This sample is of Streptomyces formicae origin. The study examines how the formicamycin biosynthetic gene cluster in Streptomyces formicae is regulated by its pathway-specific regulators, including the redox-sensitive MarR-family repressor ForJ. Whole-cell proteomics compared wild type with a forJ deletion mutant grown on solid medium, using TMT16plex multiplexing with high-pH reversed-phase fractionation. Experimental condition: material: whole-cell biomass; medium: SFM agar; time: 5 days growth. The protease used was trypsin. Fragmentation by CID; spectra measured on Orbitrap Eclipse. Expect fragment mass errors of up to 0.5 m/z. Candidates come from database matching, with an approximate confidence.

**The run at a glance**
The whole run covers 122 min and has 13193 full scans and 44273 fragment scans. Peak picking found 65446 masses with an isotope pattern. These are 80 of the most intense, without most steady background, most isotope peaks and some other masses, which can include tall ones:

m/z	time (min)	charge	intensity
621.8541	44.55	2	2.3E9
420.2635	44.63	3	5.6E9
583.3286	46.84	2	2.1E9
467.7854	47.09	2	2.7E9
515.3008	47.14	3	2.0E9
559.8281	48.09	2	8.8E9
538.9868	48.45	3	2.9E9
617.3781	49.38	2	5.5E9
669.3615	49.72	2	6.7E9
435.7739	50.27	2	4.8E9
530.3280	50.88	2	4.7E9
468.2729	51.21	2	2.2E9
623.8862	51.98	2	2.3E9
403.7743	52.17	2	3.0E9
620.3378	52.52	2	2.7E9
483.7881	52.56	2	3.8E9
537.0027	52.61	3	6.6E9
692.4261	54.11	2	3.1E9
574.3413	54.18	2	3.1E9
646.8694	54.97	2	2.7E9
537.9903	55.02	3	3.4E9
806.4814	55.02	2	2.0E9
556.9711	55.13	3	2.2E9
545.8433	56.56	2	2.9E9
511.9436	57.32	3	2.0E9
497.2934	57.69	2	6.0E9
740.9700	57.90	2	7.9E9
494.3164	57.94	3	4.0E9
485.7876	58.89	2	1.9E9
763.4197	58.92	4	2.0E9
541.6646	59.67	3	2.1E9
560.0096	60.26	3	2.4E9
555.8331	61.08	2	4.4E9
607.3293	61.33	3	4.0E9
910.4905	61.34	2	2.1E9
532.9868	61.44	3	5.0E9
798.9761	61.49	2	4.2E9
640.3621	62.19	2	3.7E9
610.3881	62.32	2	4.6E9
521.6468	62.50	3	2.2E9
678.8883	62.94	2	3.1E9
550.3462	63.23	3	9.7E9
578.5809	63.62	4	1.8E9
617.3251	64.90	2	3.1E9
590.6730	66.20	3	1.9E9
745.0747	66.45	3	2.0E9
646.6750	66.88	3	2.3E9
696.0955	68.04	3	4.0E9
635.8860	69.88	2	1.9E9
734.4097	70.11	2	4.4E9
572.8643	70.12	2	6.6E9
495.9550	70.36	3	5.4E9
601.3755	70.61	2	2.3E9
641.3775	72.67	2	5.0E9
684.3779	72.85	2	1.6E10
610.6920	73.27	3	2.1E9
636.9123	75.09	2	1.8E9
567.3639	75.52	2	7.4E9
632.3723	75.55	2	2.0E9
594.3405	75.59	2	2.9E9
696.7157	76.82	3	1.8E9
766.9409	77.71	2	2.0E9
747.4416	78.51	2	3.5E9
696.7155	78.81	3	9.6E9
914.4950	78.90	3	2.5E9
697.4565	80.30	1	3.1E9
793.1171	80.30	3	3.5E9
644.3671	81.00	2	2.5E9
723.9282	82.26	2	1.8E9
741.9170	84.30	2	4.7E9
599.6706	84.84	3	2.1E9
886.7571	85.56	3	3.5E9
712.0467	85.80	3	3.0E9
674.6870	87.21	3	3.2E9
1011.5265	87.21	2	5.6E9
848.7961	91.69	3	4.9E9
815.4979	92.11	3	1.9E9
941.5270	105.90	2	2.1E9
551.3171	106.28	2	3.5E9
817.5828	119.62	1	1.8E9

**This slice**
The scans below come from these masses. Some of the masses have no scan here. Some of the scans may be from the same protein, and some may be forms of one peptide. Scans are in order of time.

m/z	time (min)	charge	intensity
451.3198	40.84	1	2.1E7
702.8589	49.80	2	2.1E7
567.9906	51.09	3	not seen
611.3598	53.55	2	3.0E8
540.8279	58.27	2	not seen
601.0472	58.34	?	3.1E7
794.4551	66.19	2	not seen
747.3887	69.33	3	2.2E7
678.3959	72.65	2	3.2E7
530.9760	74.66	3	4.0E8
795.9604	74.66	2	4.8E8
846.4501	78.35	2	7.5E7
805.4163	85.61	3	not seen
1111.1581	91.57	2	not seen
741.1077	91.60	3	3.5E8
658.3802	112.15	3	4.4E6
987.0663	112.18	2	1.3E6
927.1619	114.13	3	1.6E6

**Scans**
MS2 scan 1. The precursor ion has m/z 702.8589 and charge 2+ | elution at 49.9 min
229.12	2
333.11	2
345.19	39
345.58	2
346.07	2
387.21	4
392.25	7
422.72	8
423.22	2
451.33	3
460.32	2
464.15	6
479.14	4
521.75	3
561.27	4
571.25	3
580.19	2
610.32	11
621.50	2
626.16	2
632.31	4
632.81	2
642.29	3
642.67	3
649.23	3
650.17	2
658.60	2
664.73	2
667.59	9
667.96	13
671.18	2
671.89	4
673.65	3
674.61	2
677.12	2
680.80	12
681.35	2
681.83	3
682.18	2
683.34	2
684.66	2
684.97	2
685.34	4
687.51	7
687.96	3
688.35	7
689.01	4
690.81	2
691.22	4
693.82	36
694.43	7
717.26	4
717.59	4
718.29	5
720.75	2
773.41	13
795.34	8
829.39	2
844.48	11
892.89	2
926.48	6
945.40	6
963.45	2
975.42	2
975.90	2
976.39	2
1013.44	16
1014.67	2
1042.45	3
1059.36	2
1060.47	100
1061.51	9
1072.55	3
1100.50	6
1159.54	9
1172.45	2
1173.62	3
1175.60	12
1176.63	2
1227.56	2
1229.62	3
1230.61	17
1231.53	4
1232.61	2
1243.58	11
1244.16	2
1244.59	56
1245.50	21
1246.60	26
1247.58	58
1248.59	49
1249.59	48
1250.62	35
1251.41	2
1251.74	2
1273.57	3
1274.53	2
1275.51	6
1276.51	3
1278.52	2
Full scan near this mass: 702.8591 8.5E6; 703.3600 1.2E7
Leading candidate: [+304.2071]-SSMYATDVAR, 99%
Source protein: Multifunctional 2-oxoglutarate metabolism enzyme (KY5_5413c, A0A291QFE9)
Peak labels:
y3: 345.19
b1: 392.25
a2: 451.33
y5: 561.27
b3: 610.32
y6: 632.31
precursor-H2O++: 693.82
b4: 773.41
y7: 795.34
b5: 844.48
y8: 926.48
b6: 945.40
y9: 1013.44
b7-H2O: 1042.45
b7: 1060.47
b7 isotope: 1061.51
b8: 1159.54
b9: 1230.61
b9 isotope: 1231.53

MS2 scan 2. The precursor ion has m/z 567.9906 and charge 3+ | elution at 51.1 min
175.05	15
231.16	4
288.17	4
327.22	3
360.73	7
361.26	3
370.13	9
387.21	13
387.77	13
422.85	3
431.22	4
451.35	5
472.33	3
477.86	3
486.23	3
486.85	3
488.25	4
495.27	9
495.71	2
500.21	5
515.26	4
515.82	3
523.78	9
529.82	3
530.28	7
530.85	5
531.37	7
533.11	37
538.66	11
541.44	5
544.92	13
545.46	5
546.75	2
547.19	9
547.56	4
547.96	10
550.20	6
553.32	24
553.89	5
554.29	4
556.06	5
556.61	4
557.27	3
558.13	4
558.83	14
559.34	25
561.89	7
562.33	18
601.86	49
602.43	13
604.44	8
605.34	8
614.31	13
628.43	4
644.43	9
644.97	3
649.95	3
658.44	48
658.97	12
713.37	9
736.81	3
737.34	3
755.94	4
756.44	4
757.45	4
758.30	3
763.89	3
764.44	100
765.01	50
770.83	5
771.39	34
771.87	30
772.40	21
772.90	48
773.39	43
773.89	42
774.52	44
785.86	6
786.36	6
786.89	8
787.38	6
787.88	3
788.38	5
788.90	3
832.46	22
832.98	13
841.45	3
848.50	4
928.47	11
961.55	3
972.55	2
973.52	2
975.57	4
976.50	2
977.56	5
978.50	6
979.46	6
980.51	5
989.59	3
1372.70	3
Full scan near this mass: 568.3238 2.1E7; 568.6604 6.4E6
Leading candidate: [+304.2071]-RIAESQVNIPDR, 99%
Source protein: Multifunctional 2-oxoglutarate metabolism enzyme (KY5_5413c, A0A291QFE9)
Peak labels:
y1: 175.05
y3-NH3: 370.13
y3: 387.21
b4++: 387.77
b6++: 495.27
y4: 500.21
b7++: 544.92
precursor-H2O+++: 562.33
b8++: 601.86
y5: 614.31
b3-NH3: 628.43
b9++: 658.44
y6: 713.37
b11++: 764.44
b4: 774.52
y7: 841.45
y8: 928.47
b6: 989.59

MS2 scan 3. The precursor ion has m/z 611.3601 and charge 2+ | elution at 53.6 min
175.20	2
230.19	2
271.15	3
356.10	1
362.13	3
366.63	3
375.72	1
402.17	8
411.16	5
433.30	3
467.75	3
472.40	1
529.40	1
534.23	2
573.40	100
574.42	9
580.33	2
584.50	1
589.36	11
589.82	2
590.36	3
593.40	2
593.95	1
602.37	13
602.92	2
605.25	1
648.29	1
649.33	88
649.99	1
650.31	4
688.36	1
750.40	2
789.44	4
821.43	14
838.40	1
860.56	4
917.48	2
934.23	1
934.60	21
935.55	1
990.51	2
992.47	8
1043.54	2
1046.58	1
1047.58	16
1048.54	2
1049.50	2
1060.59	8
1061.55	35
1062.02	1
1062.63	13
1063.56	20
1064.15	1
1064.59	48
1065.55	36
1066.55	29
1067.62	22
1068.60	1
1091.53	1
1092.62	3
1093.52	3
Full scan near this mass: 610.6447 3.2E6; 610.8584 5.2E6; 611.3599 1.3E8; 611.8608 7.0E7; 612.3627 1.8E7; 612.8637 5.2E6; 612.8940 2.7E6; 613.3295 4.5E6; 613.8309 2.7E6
Leading candidate: [+304.2071]-GATDTALIR, 99%
Source protein: Multifunctional 2-oxoglutarate metabolism enzyme (KY5_5413c, A0A291QFE9)
Peak labels:
y2-NH3: 271.15
b1: 362.13
b2: 433.30
y5: 573.40
y5 isotope: 574.42
precursor-H2O++: 602.37
b4: 649.33
b5: 750.40
y7: 789.44
b6: 821.43
y8: 860.56
b7: 934.60
b7 isotope: 935.55
b8: 1047.58
b8 isotope: 1048.54

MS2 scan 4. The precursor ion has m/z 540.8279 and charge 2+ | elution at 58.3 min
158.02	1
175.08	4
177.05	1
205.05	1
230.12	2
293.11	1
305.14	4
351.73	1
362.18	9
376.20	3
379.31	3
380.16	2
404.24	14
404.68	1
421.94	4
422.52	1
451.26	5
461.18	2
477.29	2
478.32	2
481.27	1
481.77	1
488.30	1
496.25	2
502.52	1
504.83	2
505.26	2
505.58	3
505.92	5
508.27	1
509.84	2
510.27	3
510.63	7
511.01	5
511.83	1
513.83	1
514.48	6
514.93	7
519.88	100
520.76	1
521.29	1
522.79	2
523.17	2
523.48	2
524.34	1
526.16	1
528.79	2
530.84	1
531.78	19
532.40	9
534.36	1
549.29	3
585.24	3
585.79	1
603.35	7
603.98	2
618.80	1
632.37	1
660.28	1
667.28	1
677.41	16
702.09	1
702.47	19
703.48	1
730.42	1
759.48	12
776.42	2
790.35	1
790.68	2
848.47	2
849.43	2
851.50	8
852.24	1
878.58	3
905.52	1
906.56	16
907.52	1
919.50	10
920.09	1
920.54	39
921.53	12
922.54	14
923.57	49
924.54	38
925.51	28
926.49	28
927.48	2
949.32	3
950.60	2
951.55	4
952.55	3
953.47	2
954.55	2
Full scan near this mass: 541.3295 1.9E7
Leading candidate: [+304.2071]-VQAVGFR, 99%
Source protein: acylphosphatase (KY5_5758, A0A291QGY8)
Peak labels:
y1: 175.08
y2-NH3: 305.14
y3-NH3: 362.18
y3: 379.31
b1: 404.24
y4-NH3: 461.18
b2-H2O: 514.48
precursor-H2O++: 531.78
b2: 532.40
y5: 549.29
b3: 603.35
y6: 677.41
b4: 702.47
b4 isotope: 703.48
b5: 759.48
a6: 878.58
b6: 906.56
b6 isotope: 907.52

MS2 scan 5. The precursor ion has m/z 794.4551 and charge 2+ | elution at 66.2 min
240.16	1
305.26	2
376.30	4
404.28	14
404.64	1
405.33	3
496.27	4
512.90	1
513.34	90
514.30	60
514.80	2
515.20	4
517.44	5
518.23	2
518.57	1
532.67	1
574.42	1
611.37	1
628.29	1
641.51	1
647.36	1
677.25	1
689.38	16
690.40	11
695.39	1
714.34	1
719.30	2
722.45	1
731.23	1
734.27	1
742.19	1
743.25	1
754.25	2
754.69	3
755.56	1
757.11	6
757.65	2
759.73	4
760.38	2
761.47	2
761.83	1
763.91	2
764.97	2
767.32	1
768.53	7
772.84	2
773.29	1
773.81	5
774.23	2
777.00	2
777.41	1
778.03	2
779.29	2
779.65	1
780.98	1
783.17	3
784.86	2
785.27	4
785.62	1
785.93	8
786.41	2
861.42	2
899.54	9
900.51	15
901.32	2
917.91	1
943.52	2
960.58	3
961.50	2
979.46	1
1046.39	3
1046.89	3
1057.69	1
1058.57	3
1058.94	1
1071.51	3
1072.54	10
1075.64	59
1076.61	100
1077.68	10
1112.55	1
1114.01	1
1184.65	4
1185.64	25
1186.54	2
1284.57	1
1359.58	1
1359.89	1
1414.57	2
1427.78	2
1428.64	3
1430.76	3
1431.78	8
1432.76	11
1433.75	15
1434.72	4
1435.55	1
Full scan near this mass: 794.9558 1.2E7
Leading candidate: [+304.2071]-VIGDATVDPAAVR, 99%
Source protein: Multifunctional 2-oxoglutarate metabolism enzyme (KY5_5413c, A0A291QFE9)
Peak labels:
a1: 376.30
b1: 404.28
y5-NH3: 496.27
y5: 513.34
b2: 517.44
b4: 689.38
y9: 899.54
b7: 960.58
b8-NH3: 1058.57
y11: 1071.51
b8: 1075.64
y12: 1184.65

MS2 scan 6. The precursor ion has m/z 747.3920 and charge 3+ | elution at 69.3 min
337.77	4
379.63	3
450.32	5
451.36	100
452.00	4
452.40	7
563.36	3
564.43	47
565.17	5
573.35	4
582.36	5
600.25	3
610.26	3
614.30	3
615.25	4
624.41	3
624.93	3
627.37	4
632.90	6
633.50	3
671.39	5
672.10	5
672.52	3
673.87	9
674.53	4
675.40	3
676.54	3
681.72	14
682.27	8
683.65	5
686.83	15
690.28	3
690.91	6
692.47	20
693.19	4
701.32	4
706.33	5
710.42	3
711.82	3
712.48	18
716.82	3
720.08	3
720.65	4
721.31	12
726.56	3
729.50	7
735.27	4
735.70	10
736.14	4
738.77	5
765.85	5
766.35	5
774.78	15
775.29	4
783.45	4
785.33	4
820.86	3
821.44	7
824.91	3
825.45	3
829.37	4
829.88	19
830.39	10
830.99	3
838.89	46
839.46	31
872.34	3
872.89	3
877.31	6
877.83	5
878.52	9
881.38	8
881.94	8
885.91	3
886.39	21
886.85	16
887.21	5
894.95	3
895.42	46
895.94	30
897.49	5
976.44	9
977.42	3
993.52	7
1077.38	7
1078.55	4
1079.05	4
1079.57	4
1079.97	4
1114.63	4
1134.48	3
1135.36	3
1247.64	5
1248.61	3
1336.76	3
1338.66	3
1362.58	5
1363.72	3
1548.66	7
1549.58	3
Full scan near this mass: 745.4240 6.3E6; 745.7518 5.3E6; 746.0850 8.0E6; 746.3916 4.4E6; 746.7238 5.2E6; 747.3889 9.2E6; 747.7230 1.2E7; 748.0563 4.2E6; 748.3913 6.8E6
Leading candidate: YHLGAEGTFTGLDGEQIK[+304.2071], 99%
Source protein: Multifunctional 2-oxoglutarate metabolism enzyme (KY5_5413c, A0A291QFE9)
Peak labels:
y1: 451.36
y2: 564.43
y9++: 632.90
b6: 671.39
b13++: 681.72
y3: 692.47
b15++: 774.78
y4: 821.44
b8: 829.37
b16-H2O++: 829.88
b16++: 838.89
y5: 878.52
b17-H2O++: 886.39
b17++: 895.42
b9: 976.44
b9 isotope: 977.42
y6: 993.52
b11: 1134.48
b11 isotope: 1135.36
b12: 1247.64
b12 isotope: 1248.61
b13: 1362.58
b13 isotope: 1363.72
b15: 1548.66
b15 isotope: 1549.58

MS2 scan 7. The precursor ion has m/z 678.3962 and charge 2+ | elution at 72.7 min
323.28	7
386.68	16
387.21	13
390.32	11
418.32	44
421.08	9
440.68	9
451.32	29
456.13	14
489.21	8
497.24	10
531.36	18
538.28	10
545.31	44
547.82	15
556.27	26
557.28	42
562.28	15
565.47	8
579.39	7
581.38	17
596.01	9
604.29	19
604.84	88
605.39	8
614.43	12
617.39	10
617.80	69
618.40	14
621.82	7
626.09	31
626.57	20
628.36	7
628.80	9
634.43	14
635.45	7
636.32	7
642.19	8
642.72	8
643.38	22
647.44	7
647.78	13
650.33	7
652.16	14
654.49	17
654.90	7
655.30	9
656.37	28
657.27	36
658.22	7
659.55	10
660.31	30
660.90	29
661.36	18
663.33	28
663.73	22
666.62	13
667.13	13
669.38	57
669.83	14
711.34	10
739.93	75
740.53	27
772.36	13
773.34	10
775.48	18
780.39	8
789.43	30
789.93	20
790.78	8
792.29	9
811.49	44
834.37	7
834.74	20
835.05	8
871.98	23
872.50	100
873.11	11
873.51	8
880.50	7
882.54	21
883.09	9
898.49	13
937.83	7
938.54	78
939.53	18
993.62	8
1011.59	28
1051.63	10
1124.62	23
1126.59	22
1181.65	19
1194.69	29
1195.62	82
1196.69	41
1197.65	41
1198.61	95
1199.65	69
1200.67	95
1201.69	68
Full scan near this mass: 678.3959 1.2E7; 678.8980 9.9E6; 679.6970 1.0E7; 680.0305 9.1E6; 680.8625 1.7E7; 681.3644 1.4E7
Leading candidate: [+304.2071]-LYTESLIGR, 99%
Source protein: Multifunctional 2-oxoglutarate metabolism enzyme (KY5_5413c, A0A291QFE9)
Peak labels:
a1: 390.32
b1: 418.32
y5: 545.31
b2: 581.38
a3: 654.49
precursor-H2O++: 669.38
y7: 775.48
b4: 811.49
b5-H2O: 880.50
b5: 898.49
y8: 938.54
y8 isotope: 939.53
b6-H2O: 993.62
b6: 1011.59
b7: 1124.62
b8: 1181.65

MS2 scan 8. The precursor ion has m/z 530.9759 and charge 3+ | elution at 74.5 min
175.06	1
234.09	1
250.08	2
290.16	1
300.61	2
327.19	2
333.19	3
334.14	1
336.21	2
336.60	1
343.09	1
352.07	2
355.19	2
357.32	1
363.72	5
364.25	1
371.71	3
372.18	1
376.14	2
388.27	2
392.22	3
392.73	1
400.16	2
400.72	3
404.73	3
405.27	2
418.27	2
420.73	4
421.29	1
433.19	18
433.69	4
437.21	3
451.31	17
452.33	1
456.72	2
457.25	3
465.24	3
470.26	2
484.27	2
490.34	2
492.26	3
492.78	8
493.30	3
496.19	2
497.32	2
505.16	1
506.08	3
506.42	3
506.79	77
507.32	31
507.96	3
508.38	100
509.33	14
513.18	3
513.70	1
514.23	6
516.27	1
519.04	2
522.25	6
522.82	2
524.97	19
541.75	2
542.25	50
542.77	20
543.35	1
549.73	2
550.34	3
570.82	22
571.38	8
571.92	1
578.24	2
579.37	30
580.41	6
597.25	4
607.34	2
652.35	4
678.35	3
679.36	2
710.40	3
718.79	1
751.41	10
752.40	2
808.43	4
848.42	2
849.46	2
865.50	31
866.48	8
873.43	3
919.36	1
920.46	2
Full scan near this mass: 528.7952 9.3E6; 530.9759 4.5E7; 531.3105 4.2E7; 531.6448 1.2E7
Leading candidate: [+304.2071]-EFAVGGFAGK[+304.2071], 99%
Source protein: Multifunctional 2-oxoglutarate metabolism enzyme (KY5_5413c, A0A291QFE9)
Peak labels:
y4++: 363.72
y5++: 392.22
b5++: 404.73
y6++: 420.73
b6++: 433.19
y1: 451.31
y1 isotope: 452.33
y2-H2O: 490.34
b7++: 506.79
y2: 508.38
y2 isotope: 509.33
precursor-H2O+++: 524.97
b8++: 542.25
b9++: 570.82
y3: 579.37
y3 isotope: 580.41
b3: 652.35
b4: 751.41
b4 isotope: 752.40
b5: 808.43
b6: 865.50
b6 isotope: 866.48

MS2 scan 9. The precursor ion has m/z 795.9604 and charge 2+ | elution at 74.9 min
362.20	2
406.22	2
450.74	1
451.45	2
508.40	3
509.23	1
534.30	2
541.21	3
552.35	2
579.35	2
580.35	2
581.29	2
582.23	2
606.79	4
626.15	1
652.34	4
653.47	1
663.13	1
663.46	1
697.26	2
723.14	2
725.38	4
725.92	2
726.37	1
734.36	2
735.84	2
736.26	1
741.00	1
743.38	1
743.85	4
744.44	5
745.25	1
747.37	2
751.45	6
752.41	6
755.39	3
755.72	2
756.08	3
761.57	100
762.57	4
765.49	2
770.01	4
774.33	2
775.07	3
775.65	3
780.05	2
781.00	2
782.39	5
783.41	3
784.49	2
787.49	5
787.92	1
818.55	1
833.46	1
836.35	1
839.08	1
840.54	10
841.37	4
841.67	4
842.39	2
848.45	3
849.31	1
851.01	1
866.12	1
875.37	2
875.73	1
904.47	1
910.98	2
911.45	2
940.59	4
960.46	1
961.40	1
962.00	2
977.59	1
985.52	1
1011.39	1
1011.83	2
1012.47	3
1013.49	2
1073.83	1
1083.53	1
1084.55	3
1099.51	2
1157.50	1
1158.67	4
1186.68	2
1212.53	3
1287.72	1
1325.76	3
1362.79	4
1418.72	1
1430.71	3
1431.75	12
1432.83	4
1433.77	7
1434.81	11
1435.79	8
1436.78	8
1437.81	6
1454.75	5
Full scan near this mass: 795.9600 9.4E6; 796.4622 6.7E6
Same neutral mass as scan 8, in a different charge state and at about the same time. Recurring here: that scan's b3, b4, y2 and y3.
Leading candidate: [+304.2071]-EFAVGGFAGK[+304.2071], 90%
Source protein: Multifunctional 2-oxoglutarate metabolism enzyme (KY5_5413c, A0A291QFE9)
Peak labels:
y2: 508.40
y2 isotope: 509.23
y3: 579.35
b2: 581.29
b3: 652.34
b3 isotope: 653.47
b4: 751.45
y5-H2O: 765.49
y6: 840.54
y6 isotope: 841.37
b7: 1012.47
b7 isotope: 1013.49

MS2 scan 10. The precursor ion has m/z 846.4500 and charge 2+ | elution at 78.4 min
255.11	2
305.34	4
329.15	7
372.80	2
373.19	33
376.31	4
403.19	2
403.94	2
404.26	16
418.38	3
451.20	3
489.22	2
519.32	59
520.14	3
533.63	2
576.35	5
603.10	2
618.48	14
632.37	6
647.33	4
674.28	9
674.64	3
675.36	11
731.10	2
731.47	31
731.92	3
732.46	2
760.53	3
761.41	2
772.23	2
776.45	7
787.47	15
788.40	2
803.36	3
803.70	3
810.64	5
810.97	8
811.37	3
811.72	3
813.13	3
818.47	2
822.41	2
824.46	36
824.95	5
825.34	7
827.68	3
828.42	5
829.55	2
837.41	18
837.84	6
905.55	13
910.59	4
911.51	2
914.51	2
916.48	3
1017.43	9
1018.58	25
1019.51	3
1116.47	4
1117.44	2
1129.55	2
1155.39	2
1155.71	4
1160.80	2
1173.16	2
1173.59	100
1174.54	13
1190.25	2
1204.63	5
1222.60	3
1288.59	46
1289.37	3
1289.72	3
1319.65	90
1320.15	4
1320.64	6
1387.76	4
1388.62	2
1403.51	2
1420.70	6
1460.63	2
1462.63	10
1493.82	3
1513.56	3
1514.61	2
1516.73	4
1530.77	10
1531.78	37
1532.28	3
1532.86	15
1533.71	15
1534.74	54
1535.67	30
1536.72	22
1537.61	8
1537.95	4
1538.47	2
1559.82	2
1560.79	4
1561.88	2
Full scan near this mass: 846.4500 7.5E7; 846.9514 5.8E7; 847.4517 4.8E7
Leading candidate: [+304.2071]-VDGVTEIWDTPR, 99%
Source protein: acylphosphatase (KY5_5758, A0A291QGY8)
Peak labels:
y2-NH3: 255.11
y3: 373.19
a1: 376.31
b1: 404.26
b2: 519.32
b2 isotope: 520.14
b3: 576.35
a4: 647.33
y5: 674.28
b4: 675.36
b5: 776.45
y6: 787.47
y6 isotope: 788.40
precursor-H2O++: 837.41
b6: 905.55
y7: 916.48
y8: 1017.43
b7: 1018.58
b7 isotope: 1019.51
y9: 1116.47
y9 isotope: 1117.44
y10: 1173.59
y10 isotope: 1174.54
b8: 1204.63
y11: 1288.59
b9: 1319.65
b10: 1420.70

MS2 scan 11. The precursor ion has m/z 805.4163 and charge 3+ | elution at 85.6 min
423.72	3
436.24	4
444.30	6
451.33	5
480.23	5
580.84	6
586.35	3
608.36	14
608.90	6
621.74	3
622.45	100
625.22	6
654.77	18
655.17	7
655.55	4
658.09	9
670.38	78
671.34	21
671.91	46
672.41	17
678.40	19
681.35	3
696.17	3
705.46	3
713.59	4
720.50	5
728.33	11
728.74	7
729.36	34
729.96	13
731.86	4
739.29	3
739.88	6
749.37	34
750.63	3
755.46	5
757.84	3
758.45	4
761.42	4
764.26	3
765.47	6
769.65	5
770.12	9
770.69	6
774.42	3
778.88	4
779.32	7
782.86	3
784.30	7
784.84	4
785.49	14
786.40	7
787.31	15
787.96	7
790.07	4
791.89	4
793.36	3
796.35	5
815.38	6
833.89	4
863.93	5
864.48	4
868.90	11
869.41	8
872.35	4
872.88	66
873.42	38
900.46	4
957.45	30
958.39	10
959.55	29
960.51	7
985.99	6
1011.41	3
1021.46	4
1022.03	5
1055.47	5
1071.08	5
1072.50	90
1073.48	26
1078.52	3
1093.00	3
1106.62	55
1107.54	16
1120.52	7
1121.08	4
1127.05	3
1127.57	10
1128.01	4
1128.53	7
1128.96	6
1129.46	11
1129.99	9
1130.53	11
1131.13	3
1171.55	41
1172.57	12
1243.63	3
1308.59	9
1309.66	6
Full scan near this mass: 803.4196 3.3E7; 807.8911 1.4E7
Leading candidate: [+304.2071]-MIEAPIFHVN[+0.9840]GDDPEAVVR, 99%
Source protein: Multifunctional 2-oxoglutarate metabolism enzyme (KY5_5413c, A0A291QFE9)
Peak labels:
b1: 436.24
y4: 444.30
y11++: 586.35
b8++: 622.45
y12++: 654.77
y6: 670.38
y6 isotope: 671.34
b9++: 671.91
b3: 678.40
y13++: 728.33
b10++: 729.36
b4: 749.37
y14++: 784.84
y7: 785.49
y7 isotope: 786.40
b12++: 815.38
y16++: 868.90
b13++: 872.88
y8: 900.46
y9: 957.45
y9 isotope: 958.39
b6: 959.55
b6 isotope: 960.51
b15++: 985.99
b16++: 1021.46
y10: 1072.50
y10 isotope: 1073.48
b7: 1106.62
b7 isotope: 1107.54
b18++: 1120.52
y11: 1171.55
y11 isotope: 1172.57
b8: 1243.63
y12: 1308.59
y12 isotope: 1309.66

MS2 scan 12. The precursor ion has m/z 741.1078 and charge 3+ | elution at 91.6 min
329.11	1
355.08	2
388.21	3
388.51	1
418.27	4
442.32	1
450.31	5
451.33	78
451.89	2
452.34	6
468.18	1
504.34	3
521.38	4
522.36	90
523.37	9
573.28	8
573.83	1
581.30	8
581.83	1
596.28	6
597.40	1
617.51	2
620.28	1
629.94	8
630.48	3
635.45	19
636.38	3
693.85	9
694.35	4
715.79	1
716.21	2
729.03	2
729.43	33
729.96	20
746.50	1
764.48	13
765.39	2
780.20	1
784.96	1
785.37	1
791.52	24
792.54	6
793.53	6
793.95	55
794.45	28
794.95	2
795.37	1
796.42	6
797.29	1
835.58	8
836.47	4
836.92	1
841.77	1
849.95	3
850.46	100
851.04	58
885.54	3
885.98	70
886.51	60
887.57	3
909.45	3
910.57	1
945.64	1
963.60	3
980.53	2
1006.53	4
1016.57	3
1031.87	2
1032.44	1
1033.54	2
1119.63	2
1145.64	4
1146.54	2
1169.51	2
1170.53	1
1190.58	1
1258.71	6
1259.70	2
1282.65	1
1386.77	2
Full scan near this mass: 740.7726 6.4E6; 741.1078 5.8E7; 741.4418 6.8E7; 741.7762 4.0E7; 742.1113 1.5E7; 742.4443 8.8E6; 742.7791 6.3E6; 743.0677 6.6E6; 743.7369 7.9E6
Leading candidate: [+304.2071]-LYPLPGAELQAEIAK[+304.2071], 99%
Source protein: Multifunctional 2-oxoglutarate metabolism enzyme (KY5_5413c, A0A291QFE9)
Peak labels:
b1: 418.27
y1: 451.33
y2-H2O: 504.34
y2: 522.36
y2 isotope: 523.37
b8++: 573.28
b2: 581.30
y3-H2O: 617.51
y3: 635.45
y3 isotope: 636.38
b10++: 693.85
b11++: 729.43
y4: 764.48
y4 isotope: 765.39
b4: 791.52
b4 isotope: 792.54
b12++: 793.95
y5: 835.58
y5 isotope: 836.47
b13++: 850.46
b14++: 885.98
y6: 963.60
b7: 1016.57
b8: 1145.64
b8 isotope: 1146.54
b9: 1258.71
b10: 1386.77

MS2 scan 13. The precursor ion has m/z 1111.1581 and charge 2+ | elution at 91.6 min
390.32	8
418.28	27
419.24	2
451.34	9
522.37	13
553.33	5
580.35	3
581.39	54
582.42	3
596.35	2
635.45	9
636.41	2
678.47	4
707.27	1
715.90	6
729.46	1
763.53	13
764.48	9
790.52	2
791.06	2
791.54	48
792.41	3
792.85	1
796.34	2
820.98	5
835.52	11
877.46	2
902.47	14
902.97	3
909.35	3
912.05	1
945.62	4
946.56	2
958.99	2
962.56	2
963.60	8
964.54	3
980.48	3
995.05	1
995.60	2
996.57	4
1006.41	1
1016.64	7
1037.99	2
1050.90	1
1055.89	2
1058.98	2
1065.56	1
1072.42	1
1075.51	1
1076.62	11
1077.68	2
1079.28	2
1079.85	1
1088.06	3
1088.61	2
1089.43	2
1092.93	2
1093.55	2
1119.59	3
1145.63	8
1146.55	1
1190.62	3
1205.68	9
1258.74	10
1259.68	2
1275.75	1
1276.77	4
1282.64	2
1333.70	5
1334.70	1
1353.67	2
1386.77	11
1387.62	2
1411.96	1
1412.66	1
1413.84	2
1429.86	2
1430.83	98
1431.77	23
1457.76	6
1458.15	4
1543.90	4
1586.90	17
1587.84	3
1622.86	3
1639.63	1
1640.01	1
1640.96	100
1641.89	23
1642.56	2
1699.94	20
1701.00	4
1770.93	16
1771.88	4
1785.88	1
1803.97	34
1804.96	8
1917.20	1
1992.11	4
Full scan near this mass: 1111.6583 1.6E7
The same neutral mass as scan 12, at another charge and at about the same time. Recurring here: scan 12's b9, b10, y1, y2, y3, y4, y5 and y6.
Leading candidate: [+304.2071]-LYPLPGAELQAEIAK[+304.2071], 99%
Source protein: Multifunctional 2-oxoglutarate metabolism enzyme (KY5_5413c, A0A291QFE9)
Peak labels:
a1: 390.32
b1: 418.28
b1 isotope: 419.24
y1: 451.34
y2: 522.37
a2: 553.33
b2: 581.39
b2 isotope: 582.42
y3: 635.45
y3 isotope: 636.41
b3: 678.47
y11++: 715.90
a4: 763.53
y4: 764.48
b4: 791.54
b4 isotope: 792.41
y13++: 820.98
y5: 835.52
y14++: 902.47
y6: 963.60
y6 isotope: 964.54
b7: 1016.64
y7: 1076.62
y7 isotope: 1077.68
b8: 1145.63
b8 isotope: 1146.55
y8: 1205.68
b9: 1258.74
y9: 1276.77
y10: 1333.70
y10 isotope: 1334.70
b10: 1386.77
b10 isotope: 1387.62
a11: 1429.86
y11: 1430.83
y11 isotope: 1431.77
b11: 1457.76
y12: 1543.90
b12: 1586.90
b12 isotope: 1587.84
y13-H2O: 1622.86
y13: 1640.96
y13 isotope: 1641.89
b13: 1699.94
b13 isotope: 1701.00
b14: 1770.93
b14 isotope: 1771.88
y14: 1803.97
y14 isotope: 1804.96

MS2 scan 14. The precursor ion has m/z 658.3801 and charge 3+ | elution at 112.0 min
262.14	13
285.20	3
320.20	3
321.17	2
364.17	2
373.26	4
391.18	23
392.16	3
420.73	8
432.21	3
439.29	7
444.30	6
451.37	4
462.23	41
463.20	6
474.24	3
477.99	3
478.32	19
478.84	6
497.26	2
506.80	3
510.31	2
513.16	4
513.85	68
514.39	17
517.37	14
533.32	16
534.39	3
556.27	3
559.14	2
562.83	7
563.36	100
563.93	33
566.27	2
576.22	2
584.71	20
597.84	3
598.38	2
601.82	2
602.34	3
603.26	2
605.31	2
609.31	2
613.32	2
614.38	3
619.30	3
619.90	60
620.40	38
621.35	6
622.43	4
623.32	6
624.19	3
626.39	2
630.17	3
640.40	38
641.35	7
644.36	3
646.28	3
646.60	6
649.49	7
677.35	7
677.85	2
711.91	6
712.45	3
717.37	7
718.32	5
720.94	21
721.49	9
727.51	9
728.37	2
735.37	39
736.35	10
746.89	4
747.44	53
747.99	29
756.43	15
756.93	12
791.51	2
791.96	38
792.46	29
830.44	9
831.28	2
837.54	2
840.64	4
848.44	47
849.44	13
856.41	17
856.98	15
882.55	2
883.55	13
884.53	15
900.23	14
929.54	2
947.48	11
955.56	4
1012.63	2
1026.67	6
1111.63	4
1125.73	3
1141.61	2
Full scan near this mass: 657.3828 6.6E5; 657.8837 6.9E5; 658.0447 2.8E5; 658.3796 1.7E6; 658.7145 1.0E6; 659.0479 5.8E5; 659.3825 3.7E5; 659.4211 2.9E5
Leading candidate: [+304.2071]-VIPLLDAVIDSAAESR, 99%
Source protein: Multifunctional 2-oxoglutarate metabolism enzyme (KY5_5413c, A0A291QFE9)
Peak labels:
y2: 262.14
y3: 391.18
y3 isotope: 392.16
y4: 462.23
y4 isotope: 463.20
y9++: 474.24
b6++: 478.32
b7++: 513.85
b2: 517.37
y5: 533.32
y5 isotope: 534.39
b8++: 563.36
y6-H2O: 602.34
b3: 614.38
b9++: 619.90
y6: 620.40
y6 isotope: 621.35
y7-H2O: 717.37
b11++: 720.94
b4: 727.51
b4 isotope: 728.37
y7: 735.37
y7 isotope: 736.35
b12-H2O++: 747.44
b12++: 756.43
b13++: 791.96
y8-H2O: 830.44
y8-H2O isotope: 831.28
b5: 840.64
y8: 848.44
y8 isotope: 849.44
b14++: 856.41
b15++: 900.23
y9: 947.48
b6: 955.56
b7: 1026.67
b8: 1125.73

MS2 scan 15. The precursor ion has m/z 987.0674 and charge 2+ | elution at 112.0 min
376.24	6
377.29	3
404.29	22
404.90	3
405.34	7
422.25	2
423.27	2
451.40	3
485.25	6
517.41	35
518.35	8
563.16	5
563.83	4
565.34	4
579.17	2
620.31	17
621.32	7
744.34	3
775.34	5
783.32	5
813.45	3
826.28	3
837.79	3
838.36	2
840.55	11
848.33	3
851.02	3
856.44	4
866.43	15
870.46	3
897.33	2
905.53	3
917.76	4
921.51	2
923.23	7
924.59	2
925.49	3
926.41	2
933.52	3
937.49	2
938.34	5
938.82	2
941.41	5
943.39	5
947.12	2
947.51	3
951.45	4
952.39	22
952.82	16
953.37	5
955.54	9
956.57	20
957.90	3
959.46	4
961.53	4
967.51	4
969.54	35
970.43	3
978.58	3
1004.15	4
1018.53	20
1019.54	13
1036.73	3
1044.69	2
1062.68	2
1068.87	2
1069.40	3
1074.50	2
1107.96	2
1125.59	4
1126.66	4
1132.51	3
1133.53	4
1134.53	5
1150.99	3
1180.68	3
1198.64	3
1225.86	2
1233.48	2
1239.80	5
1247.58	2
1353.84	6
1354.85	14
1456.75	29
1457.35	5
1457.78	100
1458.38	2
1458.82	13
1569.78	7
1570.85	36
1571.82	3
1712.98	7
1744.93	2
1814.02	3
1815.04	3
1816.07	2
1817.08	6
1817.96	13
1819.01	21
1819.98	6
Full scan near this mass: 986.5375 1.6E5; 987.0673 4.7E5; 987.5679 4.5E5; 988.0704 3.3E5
Same neutral mass as scan 14, at another charge and at about the same time. Recurring here: that scan's b2, b5, b6, y6, y8 and y9.
Leading candidate: [+304.2071]-VIPLLDAVIDSAAESR, 70%
Source protein: Multifunctional 2-oxoglutarate metabolism enzyme (KY5_5413c, A0A291QFE9), if the peptide is right
Peak labels:
a1: 376.24
b1: 404.29
b2: 517.41
b2 isotope: 518.35
y6: 620.31
y6 isotope: 621.32
b5: 840.55
y8: 848.33
y9: 947.51
b6: 955.54
y10: 1018.53
y10 isotope: 1019.54
y11: 1133.53
b10: 1353.84
y14: 1456.75
y15: 1569.78

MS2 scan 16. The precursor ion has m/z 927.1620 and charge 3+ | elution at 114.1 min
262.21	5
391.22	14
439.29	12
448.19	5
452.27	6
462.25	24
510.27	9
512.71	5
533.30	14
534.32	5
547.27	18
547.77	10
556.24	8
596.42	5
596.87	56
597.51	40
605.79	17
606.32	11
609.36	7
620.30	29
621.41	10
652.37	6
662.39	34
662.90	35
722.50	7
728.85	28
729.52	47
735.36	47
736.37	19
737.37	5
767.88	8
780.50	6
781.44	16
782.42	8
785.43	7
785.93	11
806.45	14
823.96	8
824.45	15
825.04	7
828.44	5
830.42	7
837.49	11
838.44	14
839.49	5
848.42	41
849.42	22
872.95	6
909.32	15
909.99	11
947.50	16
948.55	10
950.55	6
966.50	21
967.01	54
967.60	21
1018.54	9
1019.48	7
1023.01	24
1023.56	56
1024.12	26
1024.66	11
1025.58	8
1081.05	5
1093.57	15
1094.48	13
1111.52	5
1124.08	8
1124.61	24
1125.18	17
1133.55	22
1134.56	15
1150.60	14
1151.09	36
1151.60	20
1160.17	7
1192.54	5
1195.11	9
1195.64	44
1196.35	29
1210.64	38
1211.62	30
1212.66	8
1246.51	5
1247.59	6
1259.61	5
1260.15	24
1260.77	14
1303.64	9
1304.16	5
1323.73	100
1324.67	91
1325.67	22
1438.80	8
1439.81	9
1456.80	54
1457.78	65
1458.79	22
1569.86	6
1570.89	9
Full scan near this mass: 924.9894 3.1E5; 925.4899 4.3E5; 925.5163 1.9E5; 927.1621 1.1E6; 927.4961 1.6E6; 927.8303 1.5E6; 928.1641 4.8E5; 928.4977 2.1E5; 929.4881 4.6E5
Compared with scan 14, the neutral mass is about 806.35 Da heavier. The peaks in common include scan 14's y2, y3, y4, y5, y6, y7, y8 and y9. Shifted by that mass, divided by the ion's charge: scan 14's b2 to 1323.73 (b10 here), b8++ to 967.01 (b16++ here), b9++ to 1023.56 (b17++ here), b11++ to 1124.61 (b19++ here).
Leading candidate: [+304.2071]-FSLEGGESVIPLLDAVIDSAAESR, 99%
Source protein: Multifunctional 2-oxoglutarate metabolism enzyme (KY5_5413c, A0A291QFE9)
Peak labels:
y2: 262.21
y3: 391.22
b1: 452.27
y4: 462.25
y5: 533.30
y5 isotope: 534.32
y6: 620.30
y6 isotope: 621.41
b3: 652.37
b10++: 662.39
y14++: 728.85
y7: 735.36
y7 isotope: 736.37
b4: 781.44
b4 isotope: 782.42
y15++: 785.43
b13++: 824.45
y8-H2O: 830.42
b5: 838.44
b5 isotope: 839.49
y8: 848.42
y8 isotope: 849.42
y9: 947.50
y9 isotope: 948.55
b16++: 967.01
y10: 1018.54
y10 isotope: 1019.48
b17++: 1023.56
b8-H2O: 1093.57
b8-H2O isotope: 1094.48
b8: 1111.52
b19++: 1124.61
y11: 1133.55
y11 isotope: 1134.56
b20-H2O++: 1150.60
b9-H2O: 1192.54
b21++: 1195.64
b9: 1210.64
b9 isotope: 1211.62
y12: 1246.51
b22++: 1260.15
b10: 1323.73
b10 isotope: 1324.67
y14-H2O: 1438.80
y14: 1456.80
y15: 1569.86

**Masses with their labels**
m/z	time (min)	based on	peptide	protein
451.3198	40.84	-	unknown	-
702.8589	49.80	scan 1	[+304.2071]-SSMYATDVAR	Multifunctional 2-oxoglutarate metabolism enzyme (A0A291QFE9)
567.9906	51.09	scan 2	[+304.2071]-RIAESQVNIPDR	Multifunctional 2-oxoglutarate metabolism enzyme (A0A291QFE9)
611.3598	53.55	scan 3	[+304.2071]-GATDTALIR	Multifunctional 2-oxoglutarate metabolism enzyme (A0A291QFE9)
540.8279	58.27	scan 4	[+304.2071]-VQAVGFR	acylphosphatase (A0A291QGY8)
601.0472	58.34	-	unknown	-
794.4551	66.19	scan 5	[+304.2071]-VIGDATVDPAAVR	Multifunctional 2-oxoglutarate metabolism enzyme (A0A291QFE9)
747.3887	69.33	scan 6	YHLGAEGTFTGLDGEQIK[+304.2071]	Multifunctional 2-oxoglutarate metabolism enzyme (A0A291QFE9)
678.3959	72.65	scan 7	[+304.2071]-LYTESLIGR	Multifunctional 2-oxoglutarate metabolism enzyme (A0A291QFE9)
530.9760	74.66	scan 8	[+304.2071]-EFAVGGFAGK[+304.2071]	Multifunctional 2-oxoglutarate metabolism enzyme (A0A291QFE9)
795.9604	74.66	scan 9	[+304.2071]-EFAVGGFAGK[+304.2071]	Multifunctional 2-oxoglutarate metabolism enzyme (A0A291QFE9)
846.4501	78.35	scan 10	[+304.2071]-VDGVTEIWDTPR	acylphosphatase (A0A291QGY8)
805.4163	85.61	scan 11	[+304.2071]-MIEAPIFHVN[+0.9840]GDDPEAVVR	Multifunctional 2-oxoglutarate metabolism enzyme (A0A291QFE9)
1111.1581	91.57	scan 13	[+304.2071]-LYPLPGAELQAEIAK[+304.2071]	Multifunctional 2-oxoglutarate metabolism enzyme (A0A291QFE9)
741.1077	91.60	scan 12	[+304.2071]-LYPLPGAELQAEIAK[+304.2071]	Multifunctional 2-oxoglutarate metabolism enzyme (A0A291QFE9)
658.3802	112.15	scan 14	[+304.2071]-VIPLLDAVIDSAAESR	Multifunctional 2-oxoglutarate metabolism enzyme (A0A291QFE9)
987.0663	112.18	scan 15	[+304.2071]-VIPLLDAVIDSAAESR (uncertain)	Multifunctional 2-oxoglutarate metabolism enzyme (A0A291QFE9), if the peptide is right
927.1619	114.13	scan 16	[+304.2071]-FSLEGGESVIPLLDAVIDSAAESR	Multifunctional 2-oxoglutarate metabolism enzyme (A0A291QFE9)

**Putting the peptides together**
- Scans 1, 2, 3, 5, 6, 7, 8, 9, 11, 12, 13, 14 and 16: 11 peptides of Multifunctional 2-oxoglutarate metabolism enzyme (KY5_5413c, A0A291QFE9). These scans cover residues 460-469, 549-572, 621-638, 729-757, 811-819, 879-890, 1124-1136, 1157-1165 and 1169-1183 of its 1261 residues. Scan 15 may belong here too.
- Scans 4 and 10: 2 peptides of acylphosphatase (KY5_5758, A0A291QGY8). These scans cover residues 15-21 and 73-84 of its 93 residues.